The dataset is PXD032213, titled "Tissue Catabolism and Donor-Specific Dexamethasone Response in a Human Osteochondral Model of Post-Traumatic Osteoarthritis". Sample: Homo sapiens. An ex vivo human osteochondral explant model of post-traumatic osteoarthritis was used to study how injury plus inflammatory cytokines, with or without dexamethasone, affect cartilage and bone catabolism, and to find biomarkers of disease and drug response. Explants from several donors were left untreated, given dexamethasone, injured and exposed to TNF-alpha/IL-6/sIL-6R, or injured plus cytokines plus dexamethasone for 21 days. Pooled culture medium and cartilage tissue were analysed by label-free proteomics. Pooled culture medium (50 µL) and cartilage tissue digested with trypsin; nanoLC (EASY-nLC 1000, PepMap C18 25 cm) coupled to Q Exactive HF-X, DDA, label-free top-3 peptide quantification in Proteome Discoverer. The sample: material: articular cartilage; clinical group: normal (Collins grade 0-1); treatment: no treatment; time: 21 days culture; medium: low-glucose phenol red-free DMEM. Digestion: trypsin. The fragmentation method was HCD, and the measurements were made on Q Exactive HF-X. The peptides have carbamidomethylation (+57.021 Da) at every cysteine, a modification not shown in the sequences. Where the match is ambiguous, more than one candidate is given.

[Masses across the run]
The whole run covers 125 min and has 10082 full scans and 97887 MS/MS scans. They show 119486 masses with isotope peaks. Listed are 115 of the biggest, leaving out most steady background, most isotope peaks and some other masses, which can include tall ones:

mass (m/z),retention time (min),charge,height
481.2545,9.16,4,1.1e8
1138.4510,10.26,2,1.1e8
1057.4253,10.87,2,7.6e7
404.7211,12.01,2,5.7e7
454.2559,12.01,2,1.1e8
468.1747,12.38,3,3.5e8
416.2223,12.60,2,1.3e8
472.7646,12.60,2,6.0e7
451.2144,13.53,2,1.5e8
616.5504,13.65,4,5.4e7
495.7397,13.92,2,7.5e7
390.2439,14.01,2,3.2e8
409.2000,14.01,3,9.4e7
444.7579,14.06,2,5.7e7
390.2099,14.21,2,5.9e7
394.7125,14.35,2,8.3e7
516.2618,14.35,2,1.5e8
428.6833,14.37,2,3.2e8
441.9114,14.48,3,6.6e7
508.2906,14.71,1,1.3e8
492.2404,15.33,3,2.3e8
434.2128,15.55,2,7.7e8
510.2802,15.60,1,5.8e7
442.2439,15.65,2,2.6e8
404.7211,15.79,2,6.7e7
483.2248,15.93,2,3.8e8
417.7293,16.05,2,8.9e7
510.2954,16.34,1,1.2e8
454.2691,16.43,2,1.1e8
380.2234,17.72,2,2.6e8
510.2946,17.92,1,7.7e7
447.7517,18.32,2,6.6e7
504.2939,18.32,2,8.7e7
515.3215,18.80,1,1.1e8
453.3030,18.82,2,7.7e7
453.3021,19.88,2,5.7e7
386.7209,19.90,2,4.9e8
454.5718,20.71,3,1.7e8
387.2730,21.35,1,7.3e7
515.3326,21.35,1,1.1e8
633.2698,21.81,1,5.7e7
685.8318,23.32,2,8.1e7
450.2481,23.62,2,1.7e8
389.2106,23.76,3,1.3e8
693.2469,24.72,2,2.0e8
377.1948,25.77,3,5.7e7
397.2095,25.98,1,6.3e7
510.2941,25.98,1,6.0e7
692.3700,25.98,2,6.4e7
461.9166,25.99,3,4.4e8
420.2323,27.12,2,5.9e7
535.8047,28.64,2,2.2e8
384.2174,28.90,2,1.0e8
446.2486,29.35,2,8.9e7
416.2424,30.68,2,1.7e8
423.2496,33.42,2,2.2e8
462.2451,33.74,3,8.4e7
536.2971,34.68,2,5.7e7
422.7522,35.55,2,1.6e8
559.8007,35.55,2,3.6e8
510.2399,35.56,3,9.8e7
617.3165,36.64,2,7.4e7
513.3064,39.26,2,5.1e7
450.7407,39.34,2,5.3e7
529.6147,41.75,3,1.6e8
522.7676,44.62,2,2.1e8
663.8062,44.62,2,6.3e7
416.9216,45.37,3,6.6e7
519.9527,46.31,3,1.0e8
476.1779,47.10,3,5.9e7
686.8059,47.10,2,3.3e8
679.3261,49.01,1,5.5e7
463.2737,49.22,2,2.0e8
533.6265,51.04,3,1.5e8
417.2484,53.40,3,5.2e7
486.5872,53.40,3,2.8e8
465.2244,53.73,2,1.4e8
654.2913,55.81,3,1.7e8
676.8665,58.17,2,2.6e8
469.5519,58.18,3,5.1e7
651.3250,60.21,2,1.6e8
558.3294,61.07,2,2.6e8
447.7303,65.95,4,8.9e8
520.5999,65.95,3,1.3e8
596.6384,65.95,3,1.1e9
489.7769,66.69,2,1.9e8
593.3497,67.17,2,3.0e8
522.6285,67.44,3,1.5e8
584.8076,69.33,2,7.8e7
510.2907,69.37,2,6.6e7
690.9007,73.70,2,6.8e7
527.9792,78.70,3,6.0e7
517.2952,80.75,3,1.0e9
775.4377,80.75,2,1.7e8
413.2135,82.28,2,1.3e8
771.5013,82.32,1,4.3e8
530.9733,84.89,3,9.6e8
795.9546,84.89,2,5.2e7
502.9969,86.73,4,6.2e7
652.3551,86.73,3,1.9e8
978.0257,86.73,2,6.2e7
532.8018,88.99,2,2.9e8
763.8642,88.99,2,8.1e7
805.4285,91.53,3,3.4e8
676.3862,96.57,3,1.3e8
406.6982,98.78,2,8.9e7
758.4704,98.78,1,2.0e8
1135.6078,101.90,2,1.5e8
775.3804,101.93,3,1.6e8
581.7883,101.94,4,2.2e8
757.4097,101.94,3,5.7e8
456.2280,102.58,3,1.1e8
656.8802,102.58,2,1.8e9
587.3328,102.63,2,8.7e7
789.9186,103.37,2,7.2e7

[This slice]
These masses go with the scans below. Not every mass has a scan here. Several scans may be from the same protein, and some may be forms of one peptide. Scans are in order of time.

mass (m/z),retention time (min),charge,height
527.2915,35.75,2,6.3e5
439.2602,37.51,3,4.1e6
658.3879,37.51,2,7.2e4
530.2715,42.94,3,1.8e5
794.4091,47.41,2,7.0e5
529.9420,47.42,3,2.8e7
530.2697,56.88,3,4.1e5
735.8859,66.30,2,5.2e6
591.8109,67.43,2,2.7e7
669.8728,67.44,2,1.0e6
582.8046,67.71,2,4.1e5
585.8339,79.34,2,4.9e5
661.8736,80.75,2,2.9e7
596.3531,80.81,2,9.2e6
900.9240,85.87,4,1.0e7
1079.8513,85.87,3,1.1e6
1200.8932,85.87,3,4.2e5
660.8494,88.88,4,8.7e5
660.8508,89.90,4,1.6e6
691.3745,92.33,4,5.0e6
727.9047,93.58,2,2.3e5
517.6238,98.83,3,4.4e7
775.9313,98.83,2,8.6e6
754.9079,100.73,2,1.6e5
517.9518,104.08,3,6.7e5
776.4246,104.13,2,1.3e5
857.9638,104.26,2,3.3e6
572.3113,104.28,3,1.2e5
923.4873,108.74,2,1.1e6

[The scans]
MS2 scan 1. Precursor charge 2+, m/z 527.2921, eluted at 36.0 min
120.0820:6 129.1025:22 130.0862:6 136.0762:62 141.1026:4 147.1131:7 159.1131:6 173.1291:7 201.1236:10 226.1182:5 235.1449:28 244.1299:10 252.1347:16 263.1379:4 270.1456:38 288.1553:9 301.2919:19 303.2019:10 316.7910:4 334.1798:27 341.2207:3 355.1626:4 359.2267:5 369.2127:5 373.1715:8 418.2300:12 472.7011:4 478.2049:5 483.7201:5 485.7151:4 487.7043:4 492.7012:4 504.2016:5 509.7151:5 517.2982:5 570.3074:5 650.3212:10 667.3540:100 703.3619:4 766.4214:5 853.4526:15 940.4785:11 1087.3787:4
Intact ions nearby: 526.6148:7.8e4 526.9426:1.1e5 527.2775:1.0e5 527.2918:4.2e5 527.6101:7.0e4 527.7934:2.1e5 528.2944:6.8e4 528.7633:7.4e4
Fragment assignments: y6 667.3540 | y6(2+) 334.1798 | y7 +V 766.4214 | y8 +S 853.4526 | y9 +S 940.4785 | b2 +IS 201.1236 | b3 +S 288.1553 | y6-NH3 650.3212 | b3-H2O 270.1456 | b4-H2O 369.2127 | a2 173.1291
Sequence: ISSVPAIN[-17.0265]NR
ID confidence: 35%
Close rivals: ISSVPAINN[-17.0265]R (confidence 35%)
These differ only in where the modification sits.
From: Prolargin (PRELP, P51888), if the peptide is right

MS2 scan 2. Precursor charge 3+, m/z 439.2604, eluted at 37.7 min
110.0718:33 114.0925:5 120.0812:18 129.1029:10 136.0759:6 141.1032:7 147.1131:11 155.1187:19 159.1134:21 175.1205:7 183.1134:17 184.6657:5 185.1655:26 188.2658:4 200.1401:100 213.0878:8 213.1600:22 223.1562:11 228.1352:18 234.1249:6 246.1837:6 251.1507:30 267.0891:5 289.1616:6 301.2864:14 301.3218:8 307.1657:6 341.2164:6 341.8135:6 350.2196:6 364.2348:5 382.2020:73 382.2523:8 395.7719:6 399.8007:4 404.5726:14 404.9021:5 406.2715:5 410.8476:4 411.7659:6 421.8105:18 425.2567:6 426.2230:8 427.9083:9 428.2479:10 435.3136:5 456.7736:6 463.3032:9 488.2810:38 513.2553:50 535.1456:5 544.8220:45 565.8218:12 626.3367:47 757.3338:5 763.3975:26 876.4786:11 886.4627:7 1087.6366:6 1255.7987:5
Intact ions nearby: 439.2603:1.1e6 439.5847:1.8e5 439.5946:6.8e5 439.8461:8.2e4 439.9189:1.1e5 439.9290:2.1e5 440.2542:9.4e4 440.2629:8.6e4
Fragment assignments: y1 +R 175.1205 | y2 +N 289.1616 | y3 +H 426.2230 | y4 +S 513.2553 | y5 +L 626.3367 | y6 +H 763.3975 | y6(2+) 382.2020 | y7 +L 876.4786 | y8(2+) +V 488.2810 | y9(2+) +L 544.8220 | b2 +NL 228.1352 | b3 +L 341.2164 | a2 200.1401 | internal LV-CO 185.1655 | internal LV 213.1600 | internal LH-CO 223.1562 | internal LH 251.1507 | internal VLH 350.2196 | internal LHL 364.2348 | internal LVLH 463.3032 | immonium H 110.0718
Sequence: NLLVLHLSHNR
ID confidence: 99%
From: Prolargin (PRELP, P51888)

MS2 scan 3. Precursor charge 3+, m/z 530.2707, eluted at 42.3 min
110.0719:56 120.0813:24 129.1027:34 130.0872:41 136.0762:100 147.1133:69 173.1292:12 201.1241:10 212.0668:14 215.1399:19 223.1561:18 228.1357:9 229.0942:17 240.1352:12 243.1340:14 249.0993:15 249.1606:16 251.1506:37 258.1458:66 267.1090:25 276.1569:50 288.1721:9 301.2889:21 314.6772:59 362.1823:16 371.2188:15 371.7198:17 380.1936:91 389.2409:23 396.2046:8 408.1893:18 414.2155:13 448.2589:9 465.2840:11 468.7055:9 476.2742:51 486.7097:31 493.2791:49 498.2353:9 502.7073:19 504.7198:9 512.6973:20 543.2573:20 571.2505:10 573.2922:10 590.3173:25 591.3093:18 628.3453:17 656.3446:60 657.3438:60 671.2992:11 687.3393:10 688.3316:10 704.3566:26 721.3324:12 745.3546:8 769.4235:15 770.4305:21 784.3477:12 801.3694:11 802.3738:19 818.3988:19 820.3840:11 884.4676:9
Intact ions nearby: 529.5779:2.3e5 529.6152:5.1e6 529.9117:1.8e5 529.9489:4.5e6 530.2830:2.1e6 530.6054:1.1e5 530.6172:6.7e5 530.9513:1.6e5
Fragment assignments: y1 +K 147.1133 | y2 +E 276.1569 | y3 +I 389.2409 | y4 +S 476.2742 | y5 +N 590.3173 | y6 +N 704.3566 | b2 +LE 243.1340 | b3 +H 380.1936 | b4 +L 493.2791 | b5 +Y 656.3446 | b6 +L 769.4235 | y1-H2O 129.1027 | y1-NH3 130.0872 | y2-H2O 258.1458 | y5-NH3 573.2922 | y6-NH3 687.3393 | y7-H2O 801.3694 | b3-H2O 362.1823 | a2 215.1399 | a4 465.2840 | a5 628.3453 | internal SI-CO 173.1292 | internal SI 201.1241 | internal HL-CO 223.1561 | internal NN 229.0942 | internal EH-H2O 249.0993 | internal HL 251.1506 | internal EH 267.1090 | internal HLY 414.2155 | internal EHLY 543.2573 | immonium H 110.0719 | immonium Y 136.0762 | b5 iso1 657.3438 | b6 iso1 770.4305 | y7-H2O iso1 802.3738
Sequence: LEHLYLN[+0.9840]NNSIEK selected as M+1
ID confidence: 45%
Close rivals: LEHLYLN[+0.9840]N[+0.9840]NSIEK (confidence 30%); LEHLYLN[+0.9840]NN[+0.9840]SIEK (confidence 5%)
From: Prolargin (PRELP, P51888)

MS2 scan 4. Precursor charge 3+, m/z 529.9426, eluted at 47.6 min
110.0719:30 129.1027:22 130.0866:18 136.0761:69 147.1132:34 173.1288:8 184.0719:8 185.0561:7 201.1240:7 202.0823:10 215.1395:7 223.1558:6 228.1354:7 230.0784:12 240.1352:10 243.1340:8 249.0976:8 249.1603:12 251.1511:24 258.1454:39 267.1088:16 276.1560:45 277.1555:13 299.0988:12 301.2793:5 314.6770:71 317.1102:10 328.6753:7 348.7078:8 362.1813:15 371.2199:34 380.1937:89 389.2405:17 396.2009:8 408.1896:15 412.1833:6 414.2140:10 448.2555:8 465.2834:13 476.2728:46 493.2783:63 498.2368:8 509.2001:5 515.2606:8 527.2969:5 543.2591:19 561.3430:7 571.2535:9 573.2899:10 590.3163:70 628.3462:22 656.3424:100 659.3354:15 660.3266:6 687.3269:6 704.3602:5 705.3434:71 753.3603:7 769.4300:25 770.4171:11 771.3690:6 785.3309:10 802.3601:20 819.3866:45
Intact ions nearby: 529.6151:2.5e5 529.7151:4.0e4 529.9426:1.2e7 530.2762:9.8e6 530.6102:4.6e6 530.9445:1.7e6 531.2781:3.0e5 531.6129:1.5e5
Fragment assignments: y1 +K 147.1132 | y2 +E 276.1560 | y3 +I 389.2405 | y4 +S 476.2728 | y5 +N 590.3163 | y6 +N[+0.9840] 705.3434 | y7 +N 819.3866 | b2 +LE 243.1340 | b3 +H 380.1937 | b4 +L 493.2783 | b5 +Y 656.3424 | b5(2+) 328.6753 | b6 +L 769.4300 | y1-H2O 129.1027 | y1-NH3 130.0866 | y2-H2O 258.1454 | y5-NH3 573.2899 | y6-H2O 687.3269 | y7-NH3 802.3601 | b3-H2O 362.1813 | a2 215.1395 | a4 465.2834 | a5 628.3462 | internal SI-CO 173.1288 | internal NS-H2O 184.0719 | internal SI 201.1240 | internal NS 202.0823 | internal HL-CO 223.1558 | internal LN 228.1354 | internal NN[+0.9840] 230.0784 | internal EH-H2O 249.0976 | internal LY-CO 249.1603 | internal HL 251.1511 | internal EH 267.1088 | internal LY 277.1555 | internal N[+0.9840]NS-H2O 299.0988 | internal N[+0.9840]NS 317.1102 | internal HLY 414.2140 | internal HLYL 527.2969 | internal EHLY 543.2591 | immonium H 110.0719 | immonium Y 136.0761
Sequence: LEHLYLNN[+0.9840]NSIEK
ID confidence: 85%
Close rivals: LEHLYLN[+0.9840]NNSIEK (confidence 10%)
These differ only in where the modification sits.
From: Prolargin (PRELP, P51888)

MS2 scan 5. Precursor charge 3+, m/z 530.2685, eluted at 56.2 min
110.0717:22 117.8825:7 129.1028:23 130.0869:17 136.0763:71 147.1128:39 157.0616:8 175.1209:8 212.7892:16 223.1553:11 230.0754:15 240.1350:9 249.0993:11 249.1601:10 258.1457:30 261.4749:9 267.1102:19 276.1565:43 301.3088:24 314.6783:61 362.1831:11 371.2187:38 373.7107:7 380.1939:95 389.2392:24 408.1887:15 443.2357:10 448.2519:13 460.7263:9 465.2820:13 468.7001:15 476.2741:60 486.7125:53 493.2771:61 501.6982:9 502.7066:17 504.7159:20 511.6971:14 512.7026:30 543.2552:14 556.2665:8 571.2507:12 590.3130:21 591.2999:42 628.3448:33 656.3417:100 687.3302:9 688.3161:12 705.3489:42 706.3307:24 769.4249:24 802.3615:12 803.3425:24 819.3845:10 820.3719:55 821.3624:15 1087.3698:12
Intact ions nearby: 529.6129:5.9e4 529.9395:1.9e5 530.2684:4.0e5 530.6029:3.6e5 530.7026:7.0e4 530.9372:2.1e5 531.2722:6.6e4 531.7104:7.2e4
Compared with scan 4, this peptide measures about 0.98 Da heavier. The peaks in common include scan 4's b4, b5, b6, y1, y2, y3, y4 and y6. Moved by the same mass: that scan's y5 to 591.2999, y7 to 820.3719.
Fragment assignments: y1 +K 147.1128 | y2 +E 276.1565 | y3 +I 389.2392 | y4 +S 476.2741 | y5 +N[+0.9840] 591.2999 | y6 +N 705.3489 | y7 +N[+0.9840] 820.3719 | b3 +LEH 380.1939 | b4 +L 493.2771 | b5 +Y 656.3417 | b6 +L 769.4249 | y1-H2O 129.1028 | y1-NH3 130.0869 | y2-H2O 258.1457 | y6-H2O 687.3302 | y6-NH3 688.3161 | y7-H2O 802.3615 | y7-NH3 803.3425 | b3-H2O 362.1831 | a4 465.2820 | a5 628.3448 | internal N[+0.9840]N 230.0754 | internal EH-H2O 249.0993 | internal EH 267.1102 | internal EHLY 543.2552 | immonium H 110.0717 | immonium Y 136.0763
Sequence: LEHLYLN[+0.9840]NN[+0.9840]SIEK
ID confidence: 55%
Close rivals: LEHLYLNN[+0.9840]N[+0.9840]SIEK (confidence 35%); LEHLYLN[+0.9840]N[+0.9840]NSIEK (confidence 10%)
These differ only in where the modification sits.
From: Prolargin (PRELP, P51888)

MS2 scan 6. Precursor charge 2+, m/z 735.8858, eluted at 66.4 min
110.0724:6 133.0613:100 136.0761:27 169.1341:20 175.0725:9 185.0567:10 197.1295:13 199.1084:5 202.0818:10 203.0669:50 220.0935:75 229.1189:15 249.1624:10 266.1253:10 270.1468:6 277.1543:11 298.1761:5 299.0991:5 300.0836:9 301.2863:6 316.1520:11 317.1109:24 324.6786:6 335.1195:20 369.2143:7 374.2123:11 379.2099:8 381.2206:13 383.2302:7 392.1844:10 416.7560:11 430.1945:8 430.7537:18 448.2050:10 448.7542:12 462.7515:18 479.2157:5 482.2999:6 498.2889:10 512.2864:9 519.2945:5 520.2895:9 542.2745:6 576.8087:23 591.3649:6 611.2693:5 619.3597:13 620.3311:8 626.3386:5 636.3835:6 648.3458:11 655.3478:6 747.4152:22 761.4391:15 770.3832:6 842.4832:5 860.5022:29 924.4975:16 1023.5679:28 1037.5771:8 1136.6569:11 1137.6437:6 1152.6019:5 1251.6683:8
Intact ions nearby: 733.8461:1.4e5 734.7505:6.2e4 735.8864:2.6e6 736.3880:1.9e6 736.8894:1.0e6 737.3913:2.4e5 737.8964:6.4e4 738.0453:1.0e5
Fragment assignments: y1 +N 133.0613 | y2 +S 220.0935 | y3 +D 335.1195 | y4 +L 448.2050 | y5 +Y 611.2693 | b2 +VP 197.1295 | b3 +T 298.1761 | b4 +A 369.2143 | b5 +I 482.2999 | b6 +H 619.3597 | b7 +Q 747.4152 | b7(2+) 374.2123 | b8 +L 860.5022 | b8(2+) 430.7537 | b9 +Y 1023.5679 | b9(2+) 512.2864 | b10 +L 1136.6569 | b11 +D 1251.6683 | b11(2+) 626.3386 | y2-H2O 202.0818 | y2-NH3 203.0669 | y3-H2O 317.1109 | y4-H2O 430.1945 | b8-H2O 842.4832 | a2 169.1341 | a6 591.3649 | internal PT 199.1084 | internal LD 229.1189 | internal LY-CO 249.1624 | internal HQ 266.1253 | internal PTA 270.1468 | internal LY 277.1543 | internal LDS 316.1520 | internal IHQ 379.2099 | internal PTAI 383.2302 | internal YLD 392.1844 | internal YLDS 479.2157 | internal PTAIH 520.2895 | internal HQLY 542.2745 | internal PTAIHQ 648.3458 | immonium H 110.0724 | immonium Y 136.0761
Sequence: VPTAIHQLYLDSN
ID confidence: 99%
From: Prolargin (PRELP, P51888)

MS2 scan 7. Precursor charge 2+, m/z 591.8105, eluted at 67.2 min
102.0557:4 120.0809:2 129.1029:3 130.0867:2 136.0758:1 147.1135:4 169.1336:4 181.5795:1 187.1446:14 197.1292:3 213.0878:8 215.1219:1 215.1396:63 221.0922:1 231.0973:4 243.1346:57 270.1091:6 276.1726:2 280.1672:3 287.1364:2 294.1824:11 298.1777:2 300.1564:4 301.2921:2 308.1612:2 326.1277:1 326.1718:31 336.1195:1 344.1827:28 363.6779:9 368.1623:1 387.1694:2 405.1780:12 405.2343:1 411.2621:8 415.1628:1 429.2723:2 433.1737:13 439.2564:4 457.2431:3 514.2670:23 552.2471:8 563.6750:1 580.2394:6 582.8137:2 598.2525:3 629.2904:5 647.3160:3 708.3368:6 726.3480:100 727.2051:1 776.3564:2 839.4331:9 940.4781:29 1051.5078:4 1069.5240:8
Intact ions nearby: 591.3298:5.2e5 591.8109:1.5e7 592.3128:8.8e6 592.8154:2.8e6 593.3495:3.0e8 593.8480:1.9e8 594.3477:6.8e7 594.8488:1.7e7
Fragment assignments: y1 +K 147.1135 | y2 +F 294.1824 | y3 +Y 457.2431 | y4 +G 514.2670 | y5 +N[+0.9840] 629.2904 | y6 +P 726.3480 | y6(2+) 363.6779 | y7 +I 839.4331 | y8 +T 940.4781 | y9 +E 1069.5240 | b2 +IE 243.1346 | b3 +T 344.1827 | y1-H2O 129.1029 | y1-NH3 130.0867 | y2-H2O 276.1726 | y9-H2O 1051.5078 | b3-H2O 326.1718 | b4-H2O 439.2564 | a2 215.1396 | internal PN[+0.9840] 213.0878 | internal GY 221.0922 | internal ET 231.0973 | internal PN[+0.9840]G 270.1091 | internal N[+0.9840]GY 336.1195 | internal GYF 368.1623 | internal PN[+0.9840]GY 433.1737 | internal PN[+0.9840]GYF 580.2394 | immonium E 102.0557 | immonium F 120.0809 | immonium Y 136.0758
Sequence: IETIPN[+0.9840]GYFK
ID confidence: 99%
From: Prolargin (PRELP, P51888)

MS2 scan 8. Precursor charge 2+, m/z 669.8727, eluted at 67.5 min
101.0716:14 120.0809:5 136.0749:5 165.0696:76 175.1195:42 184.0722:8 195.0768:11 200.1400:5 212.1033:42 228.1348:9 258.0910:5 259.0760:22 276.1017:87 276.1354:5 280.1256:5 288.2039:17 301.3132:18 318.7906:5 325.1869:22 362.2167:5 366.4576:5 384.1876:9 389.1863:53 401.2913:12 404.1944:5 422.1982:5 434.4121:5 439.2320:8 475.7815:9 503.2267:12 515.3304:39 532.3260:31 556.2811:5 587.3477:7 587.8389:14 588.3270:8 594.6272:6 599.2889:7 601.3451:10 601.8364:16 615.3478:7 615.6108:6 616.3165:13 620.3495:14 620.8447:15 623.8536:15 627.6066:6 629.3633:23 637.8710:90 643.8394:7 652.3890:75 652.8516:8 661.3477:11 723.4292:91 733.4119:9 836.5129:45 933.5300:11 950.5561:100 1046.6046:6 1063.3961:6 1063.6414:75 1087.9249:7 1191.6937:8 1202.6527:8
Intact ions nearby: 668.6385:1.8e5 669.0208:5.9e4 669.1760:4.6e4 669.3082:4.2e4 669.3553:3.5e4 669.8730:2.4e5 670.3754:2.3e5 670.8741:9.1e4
Fragment assignments: y1 +R 175.1195 | y2 +L 288.2039 | y3 +I 401.2913 | y4 +N 515.3304 | y5 +H 652.3890 | y6 +A 723.4292 | y6(2+) 362.2167 | y7 +L 836.5129 | y8 +N 950.5561 | y8(2+) 475.7815 | y9 +L 1063.6414 | y9(2+) 532.3260 | y10 +Q 1191.6937 | b2 +M[+15.9949]Q 276.1017 | b3 +L 389.1863 | b4 +N 503.2267 | b5 +L 616.3165 | y8-NH3 933.5300 | y9-NH3 1046.6046 | y10-NH3(2+) 587.8389 | b2-CH4SO 212.1033 | b2-H2O 258.0910 | b2-NH3 259.0760 | b3-CH4SO 325.1869 | b4-CH4SO 439.2320 | b5-NH3 599.2889 | b7-NH3(2+) 404.1944 | prec-CH4SO(2+) 637.8710 | internal LN-CO 200.1400 | internal LN 228.1348 | immonium Q 101.0716
Sequence: M[+15.9949]QLNLAHNILR
ID confidence: 99%
From: Prolargin (PRELP, P51888)

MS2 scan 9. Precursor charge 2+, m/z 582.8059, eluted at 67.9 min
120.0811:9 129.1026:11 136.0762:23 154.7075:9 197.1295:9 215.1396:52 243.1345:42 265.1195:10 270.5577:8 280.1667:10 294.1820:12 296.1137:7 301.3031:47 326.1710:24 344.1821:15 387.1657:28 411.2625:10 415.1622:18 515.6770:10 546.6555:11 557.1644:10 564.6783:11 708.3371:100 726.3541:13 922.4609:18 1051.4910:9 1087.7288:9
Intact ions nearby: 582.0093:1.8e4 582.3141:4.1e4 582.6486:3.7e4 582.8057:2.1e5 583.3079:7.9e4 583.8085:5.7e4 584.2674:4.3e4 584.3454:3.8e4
Fragment assignments: y2 +FK 294.1820 | y6 708.3371 | y8 +TI 922.4609 | b2 +IE 243.1345 | b3 +T 344.1821 | y1-H2O 129.1026 | b3-H2O 326.1710 | a2 215.1396 | internal PN[-17.0265]GY 415.1622 | immonium F 120.0811 | immonium Y 136.0762
Sequence: IETIPN[-17.0265]GYFK
ID confidence: 25%
From: Prolargin (PRELP, P51888), if the peptide is right

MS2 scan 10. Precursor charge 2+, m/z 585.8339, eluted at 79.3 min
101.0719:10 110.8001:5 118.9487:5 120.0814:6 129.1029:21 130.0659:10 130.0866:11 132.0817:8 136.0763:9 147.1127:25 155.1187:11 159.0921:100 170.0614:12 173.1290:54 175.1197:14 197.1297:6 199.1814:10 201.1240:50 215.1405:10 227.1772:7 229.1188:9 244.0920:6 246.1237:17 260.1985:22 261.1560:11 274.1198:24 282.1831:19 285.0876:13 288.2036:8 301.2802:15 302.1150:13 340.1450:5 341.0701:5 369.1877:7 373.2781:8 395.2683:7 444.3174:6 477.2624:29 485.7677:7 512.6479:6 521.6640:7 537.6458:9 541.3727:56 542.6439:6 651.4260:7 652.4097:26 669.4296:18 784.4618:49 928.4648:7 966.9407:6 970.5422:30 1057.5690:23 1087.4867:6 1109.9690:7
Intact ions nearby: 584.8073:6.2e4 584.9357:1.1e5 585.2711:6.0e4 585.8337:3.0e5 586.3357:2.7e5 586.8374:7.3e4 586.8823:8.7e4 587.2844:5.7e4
Fragment assignments: y1 +K 147.1127 | y2 +L 260.1985 | y3 +L 373.2781 | y4 +A 444.3174 | y5 +P 541.3727 | y6 +Q 669.4296 | y7 +D 784.4618 | y8 +W 970.5422 | y8(2+) 485.7677 | y9 +S 1057.5690 | b2 +LS 201.1240 | y1-H2O 129.1029 | y1-NH3 130.0866 | y6-NH3 652.4097 | y8-NH3(2+) 477.2624 | b3-H2O 369.1877 | a2 173.1290 | internal LL-CO 199.1814 | internal LL 227.1772 | internal DQ 244.0920 | internal SW-CO 246.1237 | internal SW 274.1198 | internal PAL 282.1831 | internal WD 302.1150 | internal PALL 395.2683 | immonium Q 101.0719 | immonium W 159.0921
Sequence: LSWDQPALLK
ID confidence: 99%
From: Inter-alpha-trypsin inhibitor heavy chain H6 (ITIH6, Q6UXX5)

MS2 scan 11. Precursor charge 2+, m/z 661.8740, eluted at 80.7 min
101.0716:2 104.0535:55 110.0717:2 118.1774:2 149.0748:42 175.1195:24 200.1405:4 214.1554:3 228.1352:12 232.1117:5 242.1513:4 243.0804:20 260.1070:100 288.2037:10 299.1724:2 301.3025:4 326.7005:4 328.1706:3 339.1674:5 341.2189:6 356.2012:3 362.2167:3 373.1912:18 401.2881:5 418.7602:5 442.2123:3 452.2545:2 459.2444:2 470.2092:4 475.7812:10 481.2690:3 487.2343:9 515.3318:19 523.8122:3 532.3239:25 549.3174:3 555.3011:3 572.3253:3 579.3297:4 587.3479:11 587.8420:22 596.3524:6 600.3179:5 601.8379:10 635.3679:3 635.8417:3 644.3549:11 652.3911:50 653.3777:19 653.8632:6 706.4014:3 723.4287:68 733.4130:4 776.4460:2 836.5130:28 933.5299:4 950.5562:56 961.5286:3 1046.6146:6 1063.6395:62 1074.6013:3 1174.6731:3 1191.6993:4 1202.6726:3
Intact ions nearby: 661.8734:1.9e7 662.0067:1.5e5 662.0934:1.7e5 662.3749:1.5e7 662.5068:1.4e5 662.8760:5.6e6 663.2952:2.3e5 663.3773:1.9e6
Against scan 8, the neutral mass is about 16.00 Da lighter. The peaks in common include scan 8's y6, y6(2+), y7, y8, y8(2+), y9, y9(2+) and y10. Moved by the same mass: scan 8's b2 to 260.1070, b3 to 373.1912, b4 to 487.2343, b5 to 600.3179.
Fragment assignments: y1 +R 175.1195 | y2 +L 288.2037 | y3 +I 401.2881 | y4 +N 515.3318 | y5 +H 652.3911 | y5(2+) 326.7005 | y6 +A 723.4287 | y6(2+) 362.2167 | y7 +L 836.5130 | y7(2+) 418.7602 | y8 +N 950.5562 | y8(2+) 475.7812 | y9 +L 1063.6395 | y9(2+) 532.3239 | y10 +Q 1191.6993 | y10(2+) 596.3524 | b2 +MQ 260.1070 | b3 +L 373.1912 | b4 +N 487.2343 | b5 +L 600.3179 | y5-NH3 635.3679 | y6-NH3 706.4014 | y8-NH3 933.5299 | y9-NH3 1046.6146 | y9-NH3(2+) 523.8122 | y10-NH3 1174.6731 | y10-NH3(2+) 587.8420 | b2-NH3 243.0804 | b4-NH3 470.2092 | a2 232.1117 | a5 572.3253 | internal LN-CO 200.1405 | internal QL-CO 214.1554 | internal LN 228.1352 | internal QL 242.1513 | internal NLA 299.1724 | internal LNL 341.2189 | immonium Q 101.0716 | immonium M 104.0535 | immonium H 110.0717
Sequence: MQLNLAHNILR
ID confidence: 99%
From: Prolargin (PRELP, P51888)

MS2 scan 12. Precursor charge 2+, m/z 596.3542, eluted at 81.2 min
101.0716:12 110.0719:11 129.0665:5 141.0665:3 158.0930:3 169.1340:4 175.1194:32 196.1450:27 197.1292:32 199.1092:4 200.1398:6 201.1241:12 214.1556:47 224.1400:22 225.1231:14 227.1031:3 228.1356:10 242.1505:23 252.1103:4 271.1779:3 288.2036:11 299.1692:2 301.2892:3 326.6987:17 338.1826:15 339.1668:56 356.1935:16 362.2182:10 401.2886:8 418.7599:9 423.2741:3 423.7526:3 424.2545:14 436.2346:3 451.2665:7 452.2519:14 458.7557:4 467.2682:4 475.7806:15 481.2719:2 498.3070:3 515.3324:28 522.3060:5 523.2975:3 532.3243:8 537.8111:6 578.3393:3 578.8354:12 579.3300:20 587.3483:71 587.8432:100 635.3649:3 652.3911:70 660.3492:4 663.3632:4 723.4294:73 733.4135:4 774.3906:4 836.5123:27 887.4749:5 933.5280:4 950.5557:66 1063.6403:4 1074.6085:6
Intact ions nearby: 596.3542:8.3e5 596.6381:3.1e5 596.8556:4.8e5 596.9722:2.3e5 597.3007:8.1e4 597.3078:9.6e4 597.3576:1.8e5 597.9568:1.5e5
Compared with scan 11, the neutral mass is about 131.04 Da lighter. The peaks in common include that scan's y6, y6(2+), y7, y7(2+), y8, y8(2+), y9 and y9(2+). Moved by the same mass: that scan's b3 to 242.1505 (b2 here), b4 to 356.1935 (b3 here).
Fragment assignments: y1 +R 175.1194 | y2 +L 288.2036 | y3 +I 401.2886 | y4 +N 515.3324 | y5 +H 652.3911 | y5(2+) 326.6987 | y6 +A 723.4294 | y6(2+) 362.2182 | y7 +L 836.5123 | y7(2+) 418.7599 | y8 +N 950.5557 | y8(2+) 475.7806 | y9 +L 1063.6403 | y9(2+) 532.3243 | b2 +QL 242.1505 | b3 +N 356.1935 | y1-NH3 158.0930 | y2-NH3 271.1779 | y4-NH3 498.3070 | y5-NH3 635.3649 | y8-NH3 933.5280 | y8-NH3(2+) 467.2682 | b2-H2O 224.1400 | b2-NH3 225.1231 | b3-H2O 338.1826 | b3-NH3 339.1668 | b4-H2O 451.2665 | b4-NH3 452.2519 | b5-H2O 522.3060 | b6-NH3 660.3492 | b7-NH3 774.3906 | b8-NH3 887.4749 | a1 101.0716 | a2 214.1556 | prec-H2O(2+) 587.3483 | prec-NH3(2+) 587.8432 | internal LN-CO 200.1398 | internal LN 228.1356 | internal HN 252.1103 | internal NLAH 436.2346 | immonium H 110.0719
Sequence: QLNLAHNILR
ID confidence: 99%
From: Prolargin (PRELP, P51888)

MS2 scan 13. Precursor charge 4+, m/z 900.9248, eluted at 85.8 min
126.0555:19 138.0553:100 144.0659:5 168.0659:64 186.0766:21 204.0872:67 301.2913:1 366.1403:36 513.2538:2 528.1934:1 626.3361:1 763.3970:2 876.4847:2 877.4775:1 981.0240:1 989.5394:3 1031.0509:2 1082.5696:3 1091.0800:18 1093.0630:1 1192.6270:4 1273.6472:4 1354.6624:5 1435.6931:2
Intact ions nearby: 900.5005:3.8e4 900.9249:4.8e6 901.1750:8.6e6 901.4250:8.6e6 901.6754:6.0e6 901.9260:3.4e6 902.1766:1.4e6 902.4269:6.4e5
Fragment assignments: y4 513.2538 | y5 +L 626.3361 | y6 +H 763.3970 | y7 +L 876.4847 | HexNAc fragment 138.0553 | HexNAc fragment 144.0659 | HexNAc-2H2O 168.0659 | HexNAc-H2O 186.0766 | HexNAc 204.0872 | HexHexNAc 366.1403 | Hex2HexNAc 528.1934 | Y0(2+) 989.5394 | Y1(2+) 1091.0800 | Y2(2+) 1192.6270 | Y3(2+) 1273.6472 | Y4(2+) 1354.6624 | Y5(2+) 1435.6931
Sequence: NSFNISNLLVLHLSHNR, glycosylated (about 1623 Da of glycan, composition uncertain)
ID confidence: 90%
From: Prolargin (PRELP, P51888)

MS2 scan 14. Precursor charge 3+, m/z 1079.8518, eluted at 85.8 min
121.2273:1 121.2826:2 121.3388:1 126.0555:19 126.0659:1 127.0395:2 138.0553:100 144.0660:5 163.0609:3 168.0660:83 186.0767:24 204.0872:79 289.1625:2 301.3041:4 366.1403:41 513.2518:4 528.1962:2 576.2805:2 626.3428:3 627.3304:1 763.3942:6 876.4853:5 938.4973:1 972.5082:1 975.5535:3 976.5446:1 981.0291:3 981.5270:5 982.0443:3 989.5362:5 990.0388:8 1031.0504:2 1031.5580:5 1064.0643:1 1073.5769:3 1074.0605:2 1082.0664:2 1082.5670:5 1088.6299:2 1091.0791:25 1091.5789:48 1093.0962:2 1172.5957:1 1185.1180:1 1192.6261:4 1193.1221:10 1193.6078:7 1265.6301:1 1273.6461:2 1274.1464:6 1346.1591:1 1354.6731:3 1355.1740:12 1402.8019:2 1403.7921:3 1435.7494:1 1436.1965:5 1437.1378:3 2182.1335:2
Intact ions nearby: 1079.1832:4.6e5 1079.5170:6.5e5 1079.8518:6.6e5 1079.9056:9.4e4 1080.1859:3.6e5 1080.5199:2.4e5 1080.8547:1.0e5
Fragment assignments: y2 +NR 289.1625 | y4 +SH 513.2518 | y5 +L 626.3428 | y6 +H 763.3942 | y7 +L 876.4853 | y8 +V 975.5535 | y9 +L 1088.6299 | y12 +SNL 1402.8019 | b5 576.2805 | HexNAc fragment 138.0553 | HexNAc fragment 144.0660 | HexNAc-2H2O 168.0660 | HexNAc-H2O 186.0767 | HexNAc 204.0872 | HexHexNAc 366.1403 | Hex2HexNAc 528.1962 | Y0(2+) 989.5362 | Y1(2+) 1091.0791 | Y2(2+) 1192.6261 | Y3(2+) 1273.6461 | Y4(2+) 1354.6731 | Y0(2+) iso1 990.0388 | Y1(2+) iso1 1091.5789 | Y2(2+) iso1 1193.1221
Sequence: NSFNISNLLVLHLSHNR with an N-glycan of about 1257 Da, composition not settled, taking the precursor as the M+2 isotope peak
ID confidence: 90%
From: Prolargin (PRELP, P51888)

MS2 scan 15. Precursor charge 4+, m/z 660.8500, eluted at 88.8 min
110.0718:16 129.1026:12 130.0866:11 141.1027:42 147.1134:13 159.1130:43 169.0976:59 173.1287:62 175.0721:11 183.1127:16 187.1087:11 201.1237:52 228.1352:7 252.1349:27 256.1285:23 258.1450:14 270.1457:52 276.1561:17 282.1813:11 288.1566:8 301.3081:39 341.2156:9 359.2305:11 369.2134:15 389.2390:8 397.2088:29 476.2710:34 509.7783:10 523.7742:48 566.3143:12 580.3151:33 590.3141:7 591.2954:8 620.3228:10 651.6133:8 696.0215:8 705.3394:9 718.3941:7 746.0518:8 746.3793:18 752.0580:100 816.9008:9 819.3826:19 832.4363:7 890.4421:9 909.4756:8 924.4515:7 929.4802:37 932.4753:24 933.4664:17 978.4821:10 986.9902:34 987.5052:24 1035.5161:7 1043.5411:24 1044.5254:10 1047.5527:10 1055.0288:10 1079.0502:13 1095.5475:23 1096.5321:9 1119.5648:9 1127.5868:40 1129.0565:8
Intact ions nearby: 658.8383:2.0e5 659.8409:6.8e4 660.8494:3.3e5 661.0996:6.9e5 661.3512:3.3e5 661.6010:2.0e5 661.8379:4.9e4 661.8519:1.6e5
Relative to scan 4, the neutral mass is about 1052.56 Da heavier. Recurring here: scan 4's y1, y2, y3, y4, y5, y6 and y7.
Fragment assignments: y1 +K 147.1134 | y2 +E 276.1561 | y3 +I 389.2390 | y4 +S 476.2710 | y5 +N 590.3141 | y6 +N[+0.9840] 705.3394 | y7 +N 819.3826 | y8 +L 932.4753 | y9 +Y 1095.5475 | y15(2+) 929.4802 | y16(2+) +N[+0.9840] 986.9902 | y17(2+) +I 1043.5411 | y17(3+) 696.0215 | y18(2+) +A 1079.0502 | y19(2+) +P 1127.5868 | y19(3+) 752.0580 | b2 +IS 201.1237 | b3 +S 288.1566 | y1-H2O 129.1026 | y1-NH3 130.0866 | y2-H2O 258.1450 | y16-NH3(2+) 978.4821 | b2-H2O 183.1127 | b3-H2O 270.1457 | b4-H2O 369.2134 | a2 173.1287 | internal PA-CO 141.1027 | internal SV-CO 159.1130 | internal PA 169.0976 | internal SS 175.0721 | internal SV 187.1087 | internal LN 228.1352 | internal PAI 282.1813 | internal PAIN[+0.9840] 397.2088 | immonium H 110.0718
Sequence: ISSVPAIN[+0.9840]NRLEHLYLNN[+0.9840]NSIEK
ID confidence: 55%
Close rivals: ISSVPAIN[+0.9840]NRLEHLYLNNN[+0.9840]SIEK (confidence 30%); ISSVPAIN[+0.9840]NRLEHLYLN[+0.9840]NNSIEK (confidence 5%)
These differ only in where the modification sits.
From: Prolargin (PRELP, P51888)

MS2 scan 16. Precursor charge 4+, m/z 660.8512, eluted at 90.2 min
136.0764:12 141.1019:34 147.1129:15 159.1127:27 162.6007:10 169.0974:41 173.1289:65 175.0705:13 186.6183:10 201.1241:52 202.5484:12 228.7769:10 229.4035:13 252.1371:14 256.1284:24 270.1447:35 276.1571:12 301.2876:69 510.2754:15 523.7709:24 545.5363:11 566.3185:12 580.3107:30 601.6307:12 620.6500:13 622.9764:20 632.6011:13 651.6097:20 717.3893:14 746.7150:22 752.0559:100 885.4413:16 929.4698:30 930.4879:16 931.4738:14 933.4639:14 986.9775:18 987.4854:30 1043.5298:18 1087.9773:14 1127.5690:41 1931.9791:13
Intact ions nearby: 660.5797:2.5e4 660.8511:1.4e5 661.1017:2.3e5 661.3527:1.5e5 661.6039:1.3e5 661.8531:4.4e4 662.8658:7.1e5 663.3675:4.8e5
Fragment assignments: y1 +K 147.1129 | y2 +E 276.1571 | y8 931.4738 | y15(2+) 929.4698 | y16(2+) +N[+0.9840] 986.9775 | y17(2+) +I 1043.5298 | y19(2+) +PA 1127.5690 | y19(3+) 752.0559 | b2 +IS 201.1241 | b3-H2O 270.1447 | a2 173.1289 | internal PA-CO 141.1019 | internal PA 169.0974 | internal SS 175.0705 | immonium Y 136.0764 | y16(2+) iso1 987.4854
Sequence: ISSVPAIN[+0.9840]N[+0.9840]RLEHLYLNNNSIEK
ID confidence: 60%
From: Prolargin (PRELP, P51888), if the peptide is right

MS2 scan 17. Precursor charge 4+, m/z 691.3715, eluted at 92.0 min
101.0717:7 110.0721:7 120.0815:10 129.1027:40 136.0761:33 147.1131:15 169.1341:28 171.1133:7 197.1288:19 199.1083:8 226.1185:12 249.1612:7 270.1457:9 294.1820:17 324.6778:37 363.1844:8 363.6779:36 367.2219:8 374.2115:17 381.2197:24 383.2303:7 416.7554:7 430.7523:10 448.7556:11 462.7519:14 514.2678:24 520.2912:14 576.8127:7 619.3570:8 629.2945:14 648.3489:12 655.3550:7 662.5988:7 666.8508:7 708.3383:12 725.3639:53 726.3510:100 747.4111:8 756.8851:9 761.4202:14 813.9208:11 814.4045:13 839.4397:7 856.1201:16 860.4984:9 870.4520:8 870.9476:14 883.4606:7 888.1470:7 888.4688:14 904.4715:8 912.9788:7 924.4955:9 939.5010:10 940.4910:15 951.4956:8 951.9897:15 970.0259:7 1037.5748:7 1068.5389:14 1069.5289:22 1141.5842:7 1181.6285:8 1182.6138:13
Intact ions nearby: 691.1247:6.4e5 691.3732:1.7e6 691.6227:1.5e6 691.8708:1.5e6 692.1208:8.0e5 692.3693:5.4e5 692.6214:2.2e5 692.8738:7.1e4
Compared with scan 7, this peptide measures about 1579.85 Da heavier. The peaks in common include scan 7's y2, y4, y5, y6, y6(2+), y7, y8 and y9.
Fragment assignments: y1 +K 147.1131 | y2 +F 294.1820 | y4 +GY 514.2678 | y5 +N[+0.9840] 629.2945 | y6 +P 726.3510 | y6(2+) 363.6779 | y7 +I 839.4397 | y8 +T 940.4910 | y9 +E 1069.5289 | y10 +I 1182.6138 | y15(2+) 870.4520 | y16(2+) +Y 951.9897 | y22(3+) 856.1201 | y23(3+) +P 888.4688 | b2 +VP 197.1288 | b6 619.3570 | b7 +Q 747.4111 | b7(2+) 374.2115 | b8 +L 860.4984 | b8(2+) 430.7523 | y1-H2O 129.1027 | a2 169.1341 | internal PT-CO 171.1133 | internal PT 199.1083 | internal PTA 270.1457 | internal PTAI 383.2303 | internal PTAIH 520.2912 | internal PTAIHQ 648.3489 | immonium Q 101.0717 | immonium H 110.0721 | immonium F 120.0815 | immonium Y 136.0761 | y15(2+) iso1 870.9476
Sequence: VPTAIHQLYLDSNKIETIPN[+0.9840]GYFK
ID confidence: 99%
From: Prolargin (PRELP, P51888)

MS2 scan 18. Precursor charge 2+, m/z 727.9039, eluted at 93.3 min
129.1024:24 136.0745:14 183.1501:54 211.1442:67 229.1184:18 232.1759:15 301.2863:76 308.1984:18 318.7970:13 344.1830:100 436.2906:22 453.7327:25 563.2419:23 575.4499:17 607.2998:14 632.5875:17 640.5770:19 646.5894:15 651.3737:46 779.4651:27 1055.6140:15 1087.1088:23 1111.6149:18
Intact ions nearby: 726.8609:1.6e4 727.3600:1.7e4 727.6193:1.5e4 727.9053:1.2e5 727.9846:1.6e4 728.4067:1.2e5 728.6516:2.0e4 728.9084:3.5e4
Fragment assignments: y3 +PLD 344.1830 | y6 +PPI 651.3737 | y7 +K 779.4651 | y9 +YL 1055.6140 | b2 +LD 229.1184 | b5 +GNY 563.2419 | b10 1111.6149 | internal PPI 308.1984 | internal LKPP 436.2906 | immonium Y 136.0745
Sequence: LDGNYLKPPIPLD
ID confidence: 99%
From: Prolargin (PRELP, P51888)

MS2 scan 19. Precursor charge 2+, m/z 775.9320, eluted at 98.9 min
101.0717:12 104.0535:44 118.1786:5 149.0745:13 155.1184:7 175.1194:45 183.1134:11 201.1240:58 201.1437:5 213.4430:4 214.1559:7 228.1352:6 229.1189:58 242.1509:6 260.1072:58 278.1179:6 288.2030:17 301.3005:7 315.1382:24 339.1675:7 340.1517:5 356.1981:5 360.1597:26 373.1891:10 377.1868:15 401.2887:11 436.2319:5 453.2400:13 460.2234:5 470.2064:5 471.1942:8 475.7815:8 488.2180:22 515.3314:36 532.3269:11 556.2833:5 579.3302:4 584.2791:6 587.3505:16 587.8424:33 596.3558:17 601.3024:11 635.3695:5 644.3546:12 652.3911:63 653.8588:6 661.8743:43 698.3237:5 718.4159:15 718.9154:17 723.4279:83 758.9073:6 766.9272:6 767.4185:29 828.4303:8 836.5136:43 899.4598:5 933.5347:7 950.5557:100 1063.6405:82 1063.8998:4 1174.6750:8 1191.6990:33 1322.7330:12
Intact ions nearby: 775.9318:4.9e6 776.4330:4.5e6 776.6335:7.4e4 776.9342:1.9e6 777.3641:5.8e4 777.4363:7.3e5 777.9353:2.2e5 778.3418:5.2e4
Compared with scan 11, this peptide measures about 228.12 Da heavier. The peaks in common include scan 11's y6, y7, y8, y8(2+), y9, y9(2+), y10 and y10(2+). Moved by the same mass: that scan's b2 to 488.2180 (b4 here), b3 to 601.3024 (b5 here), b5 to 828.4303 (b7 here).
Fragment assignments: y1 +R 175.1194 | y2 +L 288.2030 | y3 +I 401.2887 | y4 +N 515.3314 | y5 +H 652.3911 | y6 +A 723.4279 | y7 +L 836.5136 | y8 +N 950.5557 | y8(2+) 475.7815 | y9 +L 1063.6405 | y9(2+) 532.3269 | y10 +Q 1191.6990 | y10(2+) 596.3558 | y11 +M 1322.7330 | y11(2+) 661.8743 | y12(2+) +L 718.4159 | b2 +N[+0.9840]L 229.1189 | b3 +M 360.1597 | b4 +Q 488.2180 | b5 +L 601.3024 | b7 +NL 828.4303 | b8 +A 899.4598 | y5-NH3 635.3695 | y8-NH3 933.5347 | y10-NH3 1174.6750 | y10-NH3(2+) 587.8424 | b4-H2O 470.2064 | b4-NH3 471.1942 | b5-NH3 584.2791 | b6-NH3 698.3237 | a2 201.1240 | a4 460.2234 | prec-H2O(2+) 766.9272 | prec-NH3(2+) 767.4185 | internal QL-CO 214.1559 | internal LN 228.1352 | internal QL 242.1509 | internal MQ 260.1072 | internal LMQ 373.1891 | internal NLAH 436.2319 | immonium Q 101.0717 | immonium M 104.0535 | y12(2+) iso1 718.9154
Sequence: N[+0.9840]LMQLNLAHNILR
ID confidence: 99%
From: Prolargin (PRELP, P51888)

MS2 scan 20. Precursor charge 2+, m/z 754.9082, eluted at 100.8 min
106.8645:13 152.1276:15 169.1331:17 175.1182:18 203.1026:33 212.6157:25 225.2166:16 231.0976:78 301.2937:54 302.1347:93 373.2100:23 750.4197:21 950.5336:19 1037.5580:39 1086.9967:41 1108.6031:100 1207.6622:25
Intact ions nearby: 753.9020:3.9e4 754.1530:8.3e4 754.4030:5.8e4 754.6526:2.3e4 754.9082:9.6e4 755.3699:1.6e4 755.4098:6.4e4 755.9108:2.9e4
Fragment assignments: y1 +R 175.1182 | y6 750.4197 | y8 +SL 950.5336 | y9 +S 1037.5580 | y10 +A 1108.6031 | y11 +V 1207.6622 | b2 +TE 231.0976 | b3 +A 302.1347 | a2 203.1026
Sequence: TEAVASSLYDILAR
ID confidence: 99%
From: Beta-galactosidase (GLB1, P16278)

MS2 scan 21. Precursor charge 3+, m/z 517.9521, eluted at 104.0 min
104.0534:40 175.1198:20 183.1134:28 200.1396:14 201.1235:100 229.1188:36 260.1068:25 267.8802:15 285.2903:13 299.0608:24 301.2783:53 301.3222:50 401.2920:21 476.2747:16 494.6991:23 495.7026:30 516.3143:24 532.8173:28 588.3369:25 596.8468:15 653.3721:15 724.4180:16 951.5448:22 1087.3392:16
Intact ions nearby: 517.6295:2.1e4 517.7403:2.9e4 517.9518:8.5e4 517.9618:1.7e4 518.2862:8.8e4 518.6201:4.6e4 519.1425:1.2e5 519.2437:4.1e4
Compared with scan 19, the neutral mass is about 0.99 Da heavier. Shared peaks include scan 19's b2, y1 and y3. Moved by the same mass, divided by the ion's charge: scan 19's y4 to 516.3143, y5 to 653.3721, y6 to 724.4180, y8 to 951.5448, y8(2+) to 476.2747.
Fragment assignments: y1 +R 175.1198 | y3 +IL 401.2920 | y4 +N[+0.9840] 516.3143 | y5 +H 653.3721 | y6 +A 724.4180 | y8 +NL 951.5448 | y8(2+) 476.2747 | y9(2+) +L 532.8173 | y10(2+) +Q 596.8468 | b2 +N[+0.9840]L 229.1188 | y10-NH3(2+) 588.3369 | a2 201.1235 | internal MQ 260.1068 | immonium M 104.0534
Sequence: N[+0.9840]LMQLNLAHN[+0.9840]ILR
ID confidence: 95%
From: Prolargin (PRELP, P51888)

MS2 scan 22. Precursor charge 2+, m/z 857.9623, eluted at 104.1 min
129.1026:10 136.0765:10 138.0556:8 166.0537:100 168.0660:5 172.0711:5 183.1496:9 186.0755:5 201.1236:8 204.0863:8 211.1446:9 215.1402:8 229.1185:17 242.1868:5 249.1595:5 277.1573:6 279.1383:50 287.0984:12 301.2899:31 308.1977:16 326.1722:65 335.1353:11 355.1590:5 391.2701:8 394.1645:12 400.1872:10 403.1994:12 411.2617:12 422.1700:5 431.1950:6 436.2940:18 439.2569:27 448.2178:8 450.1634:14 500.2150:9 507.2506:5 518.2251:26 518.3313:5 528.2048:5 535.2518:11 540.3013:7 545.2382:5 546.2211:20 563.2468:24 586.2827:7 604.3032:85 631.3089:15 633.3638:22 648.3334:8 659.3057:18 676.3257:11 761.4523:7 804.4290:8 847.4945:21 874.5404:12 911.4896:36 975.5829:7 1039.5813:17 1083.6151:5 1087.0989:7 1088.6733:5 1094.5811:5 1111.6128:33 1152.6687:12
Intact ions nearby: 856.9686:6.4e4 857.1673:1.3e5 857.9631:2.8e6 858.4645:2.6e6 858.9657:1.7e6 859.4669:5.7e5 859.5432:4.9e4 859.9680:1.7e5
Relative to scan 18, this peptide measures about 260.12 Da heavier. Recurring here: that scan's b2, b5 and b10. Shifted by that mass: that scan's y3 to 604.3032 (y5 here), y6 to 911.4896 (y8 here), y7 to 1039.5813 (y9 here).
Fragment assignments: y1 +M[+15.9949] 166.0537 | y2 +L 279.1383 | y3 +D 394.1645 | y4 +L 507.2506 | y5 +P 604.3032 | y8 +PPI 911.4896 | y9 +K 1039.5813 | y10 +L 1152.6687 | b2 +LD 229.1185 | b4 +GN 400.1872 | b5 +Y 563.2468 | b6 +L 676.3257 | b7 +K 804.4290 | b10 +PPI 1111.6128 | y2-CH4SO 215.1402 | y5-CH4SO 540.3013 | y5-H2O 586.2827 | y8-CH4SO 847.4945 | y9-CH4SO 975.5829 | y10-CH4SO 1088.6733 | b5-H2O 545.2382 | b5-NH3 546.2211 | b6-NH3 659.3057 | b10-NH3 1094.5811 | a2 201.1236 | a5 535.2518 | a6 648.3334 | a10 1083.6151 | internal GN 172.0711 | internal PI-CO 183.1496 | internal PI 211.1446 | internal LK 242.1868 | internal YL-CO 249.1595 | internal YL 277.1573 | internal DGN 287.0984 | internal PPI 308.1977 | internal PLD 326.1722 | internal GNY 335.1353 | internal LKPP 436.2940 | internal IPLD 439.2569 | internal GNYL 448.2178 | internal DGNY 450.1634 | internal PPIPL 518.3313 | internal PPIPLD 633.3638 | immonium Y 136.0765
Sequence: LDGNYLKPPIPLDLM[+15.9949]
ID confidence: 99%
From: Prolargin (PRELP, P51888)

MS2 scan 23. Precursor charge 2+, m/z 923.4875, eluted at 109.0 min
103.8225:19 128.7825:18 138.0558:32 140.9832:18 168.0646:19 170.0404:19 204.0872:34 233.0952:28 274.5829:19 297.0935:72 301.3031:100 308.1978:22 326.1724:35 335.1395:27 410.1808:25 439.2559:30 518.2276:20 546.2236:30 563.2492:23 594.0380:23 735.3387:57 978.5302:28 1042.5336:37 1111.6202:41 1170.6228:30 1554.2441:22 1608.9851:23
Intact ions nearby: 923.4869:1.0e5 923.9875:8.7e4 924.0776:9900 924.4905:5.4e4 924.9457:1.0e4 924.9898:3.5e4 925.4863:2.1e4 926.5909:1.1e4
Against scan 22, the neutral mass is about 131.05 Da heavier. Shared peaks include scan 22's b5 and b10. Shifted by that mass: that scan's y2 to 410.1808 (y3 here), y5 to 735.3387 (y6 here), y8 to 1042.5336 (y9 here), y9 to 1170.6228 (y10 here).
Fragment assignments: y2 +MM[+15.9949] 297.0935 | y3 +L 410.1808 | y6 +PLD 735.3387 | y9 +PPI 1042.5336 | y10 +K 1170.6228 | b5 563.2492 | b10 1111.6202 | y2-CH4SO 233.0952 | y9-CH4SO 978.5302 | b5-NH3 546.2236 | internal PPI 308.1978 | internal PLD 326.1724 | internal IPLD 439.2559
Sequence: LDGNYLKPPIPLDLMM[+15.9949]
ID confidence: 60%
Close rivals: LDGNYLKPPIPLDLM[+15.9949]M (confidence 30%)
These differ only in where the modification sits.
From: Prolargin (PRELP, P51888)

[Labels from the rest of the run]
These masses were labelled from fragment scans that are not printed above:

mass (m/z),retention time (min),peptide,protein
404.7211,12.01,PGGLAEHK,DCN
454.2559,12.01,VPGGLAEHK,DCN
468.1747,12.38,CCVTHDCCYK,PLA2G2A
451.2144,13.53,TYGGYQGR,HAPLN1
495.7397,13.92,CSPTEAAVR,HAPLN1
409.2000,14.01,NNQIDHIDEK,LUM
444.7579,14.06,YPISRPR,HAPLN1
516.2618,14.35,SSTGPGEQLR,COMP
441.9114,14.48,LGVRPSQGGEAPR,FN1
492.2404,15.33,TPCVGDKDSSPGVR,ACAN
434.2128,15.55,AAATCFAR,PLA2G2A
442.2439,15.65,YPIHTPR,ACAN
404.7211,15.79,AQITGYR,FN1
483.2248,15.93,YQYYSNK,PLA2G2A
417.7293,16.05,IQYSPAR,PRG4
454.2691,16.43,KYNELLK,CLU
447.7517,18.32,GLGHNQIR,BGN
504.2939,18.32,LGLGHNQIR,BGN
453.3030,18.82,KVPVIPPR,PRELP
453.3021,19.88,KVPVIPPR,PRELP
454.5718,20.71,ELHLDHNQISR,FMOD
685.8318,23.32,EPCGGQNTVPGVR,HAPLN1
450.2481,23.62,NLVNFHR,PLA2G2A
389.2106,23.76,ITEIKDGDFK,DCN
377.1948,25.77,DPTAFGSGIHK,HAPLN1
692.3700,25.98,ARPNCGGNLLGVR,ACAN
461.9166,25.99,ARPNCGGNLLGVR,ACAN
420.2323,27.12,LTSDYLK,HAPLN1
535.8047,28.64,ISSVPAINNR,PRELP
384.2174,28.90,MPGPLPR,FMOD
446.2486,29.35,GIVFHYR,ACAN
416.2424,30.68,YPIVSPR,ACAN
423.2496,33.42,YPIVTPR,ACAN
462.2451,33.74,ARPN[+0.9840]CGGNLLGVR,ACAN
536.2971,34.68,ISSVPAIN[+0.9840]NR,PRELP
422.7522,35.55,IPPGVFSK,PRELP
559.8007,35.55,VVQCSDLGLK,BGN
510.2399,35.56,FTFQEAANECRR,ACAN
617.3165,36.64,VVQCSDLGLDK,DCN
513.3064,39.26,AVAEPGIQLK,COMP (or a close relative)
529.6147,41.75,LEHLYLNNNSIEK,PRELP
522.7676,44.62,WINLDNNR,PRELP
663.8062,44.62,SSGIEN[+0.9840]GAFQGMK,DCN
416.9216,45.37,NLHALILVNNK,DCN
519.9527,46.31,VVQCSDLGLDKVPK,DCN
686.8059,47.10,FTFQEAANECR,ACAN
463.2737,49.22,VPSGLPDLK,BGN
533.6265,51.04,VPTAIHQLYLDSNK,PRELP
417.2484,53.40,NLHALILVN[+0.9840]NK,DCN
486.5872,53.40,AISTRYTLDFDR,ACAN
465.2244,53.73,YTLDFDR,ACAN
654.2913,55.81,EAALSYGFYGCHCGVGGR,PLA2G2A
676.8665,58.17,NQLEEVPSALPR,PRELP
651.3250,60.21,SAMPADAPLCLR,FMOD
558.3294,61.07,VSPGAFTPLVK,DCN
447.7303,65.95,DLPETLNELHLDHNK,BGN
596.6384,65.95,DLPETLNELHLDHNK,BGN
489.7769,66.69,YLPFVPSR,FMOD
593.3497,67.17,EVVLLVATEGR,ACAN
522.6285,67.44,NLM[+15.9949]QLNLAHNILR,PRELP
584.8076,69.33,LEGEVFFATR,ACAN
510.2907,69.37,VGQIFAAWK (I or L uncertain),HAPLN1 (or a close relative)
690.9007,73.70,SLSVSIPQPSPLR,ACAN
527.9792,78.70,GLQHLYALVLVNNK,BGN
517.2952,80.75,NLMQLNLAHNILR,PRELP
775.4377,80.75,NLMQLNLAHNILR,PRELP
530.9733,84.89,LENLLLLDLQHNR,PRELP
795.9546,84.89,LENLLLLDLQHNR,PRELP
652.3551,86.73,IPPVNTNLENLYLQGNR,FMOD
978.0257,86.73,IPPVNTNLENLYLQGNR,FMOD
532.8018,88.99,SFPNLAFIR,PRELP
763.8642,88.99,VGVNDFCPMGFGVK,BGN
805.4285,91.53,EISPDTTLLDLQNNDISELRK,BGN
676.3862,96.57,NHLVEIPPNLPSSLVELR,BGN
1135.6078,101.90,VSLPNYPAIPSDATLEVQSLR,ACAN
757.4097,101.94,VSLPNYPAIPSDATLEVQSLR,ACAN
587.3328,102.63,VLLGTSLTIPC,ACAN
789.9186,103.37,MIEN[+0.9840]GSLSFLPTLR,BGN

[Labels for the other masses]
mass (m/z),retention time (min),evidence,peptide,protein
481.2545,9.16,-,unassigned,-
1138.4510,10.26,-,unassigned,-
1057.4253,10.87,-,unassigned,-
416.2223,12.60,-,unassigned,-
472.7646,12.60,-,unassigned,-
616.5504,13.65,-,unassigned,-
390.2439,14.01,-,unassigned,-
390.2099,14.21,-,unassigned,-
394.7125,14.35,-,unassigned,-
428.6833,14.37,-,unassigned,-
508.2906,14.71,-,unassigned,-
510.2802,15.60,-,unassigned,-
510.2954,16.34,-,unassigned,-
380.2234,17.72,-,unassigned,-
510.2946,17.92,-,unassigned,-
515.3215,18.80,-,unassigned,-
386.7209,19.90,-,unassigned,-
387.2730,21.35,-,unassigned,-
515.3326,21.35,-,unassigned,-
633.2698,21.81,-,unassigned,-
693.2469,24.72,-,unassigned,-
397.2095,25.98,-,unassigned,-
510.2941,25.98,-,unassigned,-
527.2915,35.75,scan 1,ISSVPAIN[-17.0265]NR (only a guess),"PRELP, if the peptide is right"
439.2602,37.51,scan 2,NLLVLHLSHNR,PRELP
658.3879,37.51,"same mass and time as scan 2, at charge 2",NLLVLHLSHNR,PRELP
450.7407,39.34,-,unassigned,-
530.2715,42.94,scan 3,LEHLYLN[+0.9840]NNSIEK selected as M+1 (modification uncertain),PRELP
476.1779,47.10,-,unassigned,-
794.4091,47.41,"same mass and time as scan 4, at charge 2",LEHLYLNN[+0.9840]NSIEK (site uncertain),PRELP
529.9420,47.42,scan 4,LEHLYLNN[+0.9840]NSIEK (site uncertain),PRELP
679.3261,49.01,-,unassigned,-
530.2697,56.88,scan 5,LEHLYLN[+0.9840]NN[+0.9840]SIEK (site uncertain),PRELP
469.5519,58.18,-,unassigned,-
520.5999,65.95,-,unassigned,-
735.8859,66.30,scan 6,VPTAIHQLYLDSN,PRELP
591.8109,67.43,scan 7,IETIPN[+0.9840]GYFK,PRELP
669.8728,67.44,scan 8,M[+15.9949]QLNLAHNILR,PRELP
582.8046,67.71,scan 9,IETIPN[-17.0265]GYFK (only a guess),"PRELP, if the peptide is right"
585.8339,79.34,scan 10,LSWDQPALLK,ITIH6
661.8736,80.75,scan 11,MQLNLAHNILR,PRELP
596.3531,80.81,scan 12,QLNLAHNILR,PRELP
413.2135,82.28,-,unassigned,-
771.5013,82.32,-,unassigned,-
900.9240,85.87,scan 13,NSFNISNLLVLHLSHNR plus an N-glycan near 1623 Da; its composition is open,PRELP
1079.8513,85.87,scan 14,"NSFNISNLLVLHLSHNR plus an N-glycan near 1257 Da; its composition is open, taking the precursor as the M+2 isotope peak",PRELP
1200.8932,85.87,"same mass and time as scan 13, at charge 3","NSFNISNLLVLHLSHNR, glycosylated (about 1623 Da of glycan, composition uncertain)",PRELP
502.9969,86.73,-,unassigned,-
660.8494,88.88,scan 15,ISSVPAIN[+0.9840]NRLEHLYLNN[+0.9840]NSIEK (site uncertain),PRELP
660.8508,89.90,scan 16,ISSVPAIN[+0.9840]N[+0.9840]RLEHLYLNNNSIEK (uncertain),"PRELP, if the peptide is right"
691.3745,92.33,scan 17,VPTAIHQLYLDSNKIETIPN[+0.9840]GYFK,PRELP
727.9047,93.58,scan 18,LDGNYLKPPIPLD,PRELP
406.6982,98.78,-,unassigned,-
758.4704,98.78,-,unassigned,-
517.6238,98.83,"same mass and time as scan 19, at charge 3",N[+0.9840]LMQLNLAHNILR,PRELP
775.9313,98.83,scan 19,N[+0.9840]LMQLNLAHNILR,PRELP
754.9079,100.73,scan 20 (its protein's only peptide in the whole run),TEAVASSLYDILAR,GLB1 (rests on one peptide)
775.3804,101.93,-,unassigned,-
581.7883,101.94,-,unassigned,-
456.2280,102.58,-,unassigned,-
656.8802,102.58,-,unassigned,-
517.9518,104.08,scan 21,N[+0.9840]LMQLNLAHN[+0.9840]ILR,PRELP
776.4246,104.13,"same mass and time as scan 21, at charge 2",N[+0.9840]LMQLNLAHN[+0.9840]ILR,PRELP
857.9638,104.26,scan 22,LDGNYLKPPIPLDLM[+15.9949],PRELP
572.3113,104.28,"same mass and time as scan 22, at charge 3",LDGNYLKPPIPLDLM[+15.9949],PRELP
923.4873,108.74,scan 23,LDGNYLKPPIPLDLMM[+15.9949] (site uncertain),PRELP

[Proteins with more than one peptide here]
- Scans 2, 3, 4, 5, 6, 7, 8, 11, 12, 13, 14, 15, 17, 18, 19, 21, 22 and 23: 13 peptides of Prolargin (PRELP, P51888). These scans cover residues 222-234, 240-263, 286-325 and 357-372 of its 382 residues. Scans 1, 9 and 16 may belong here too.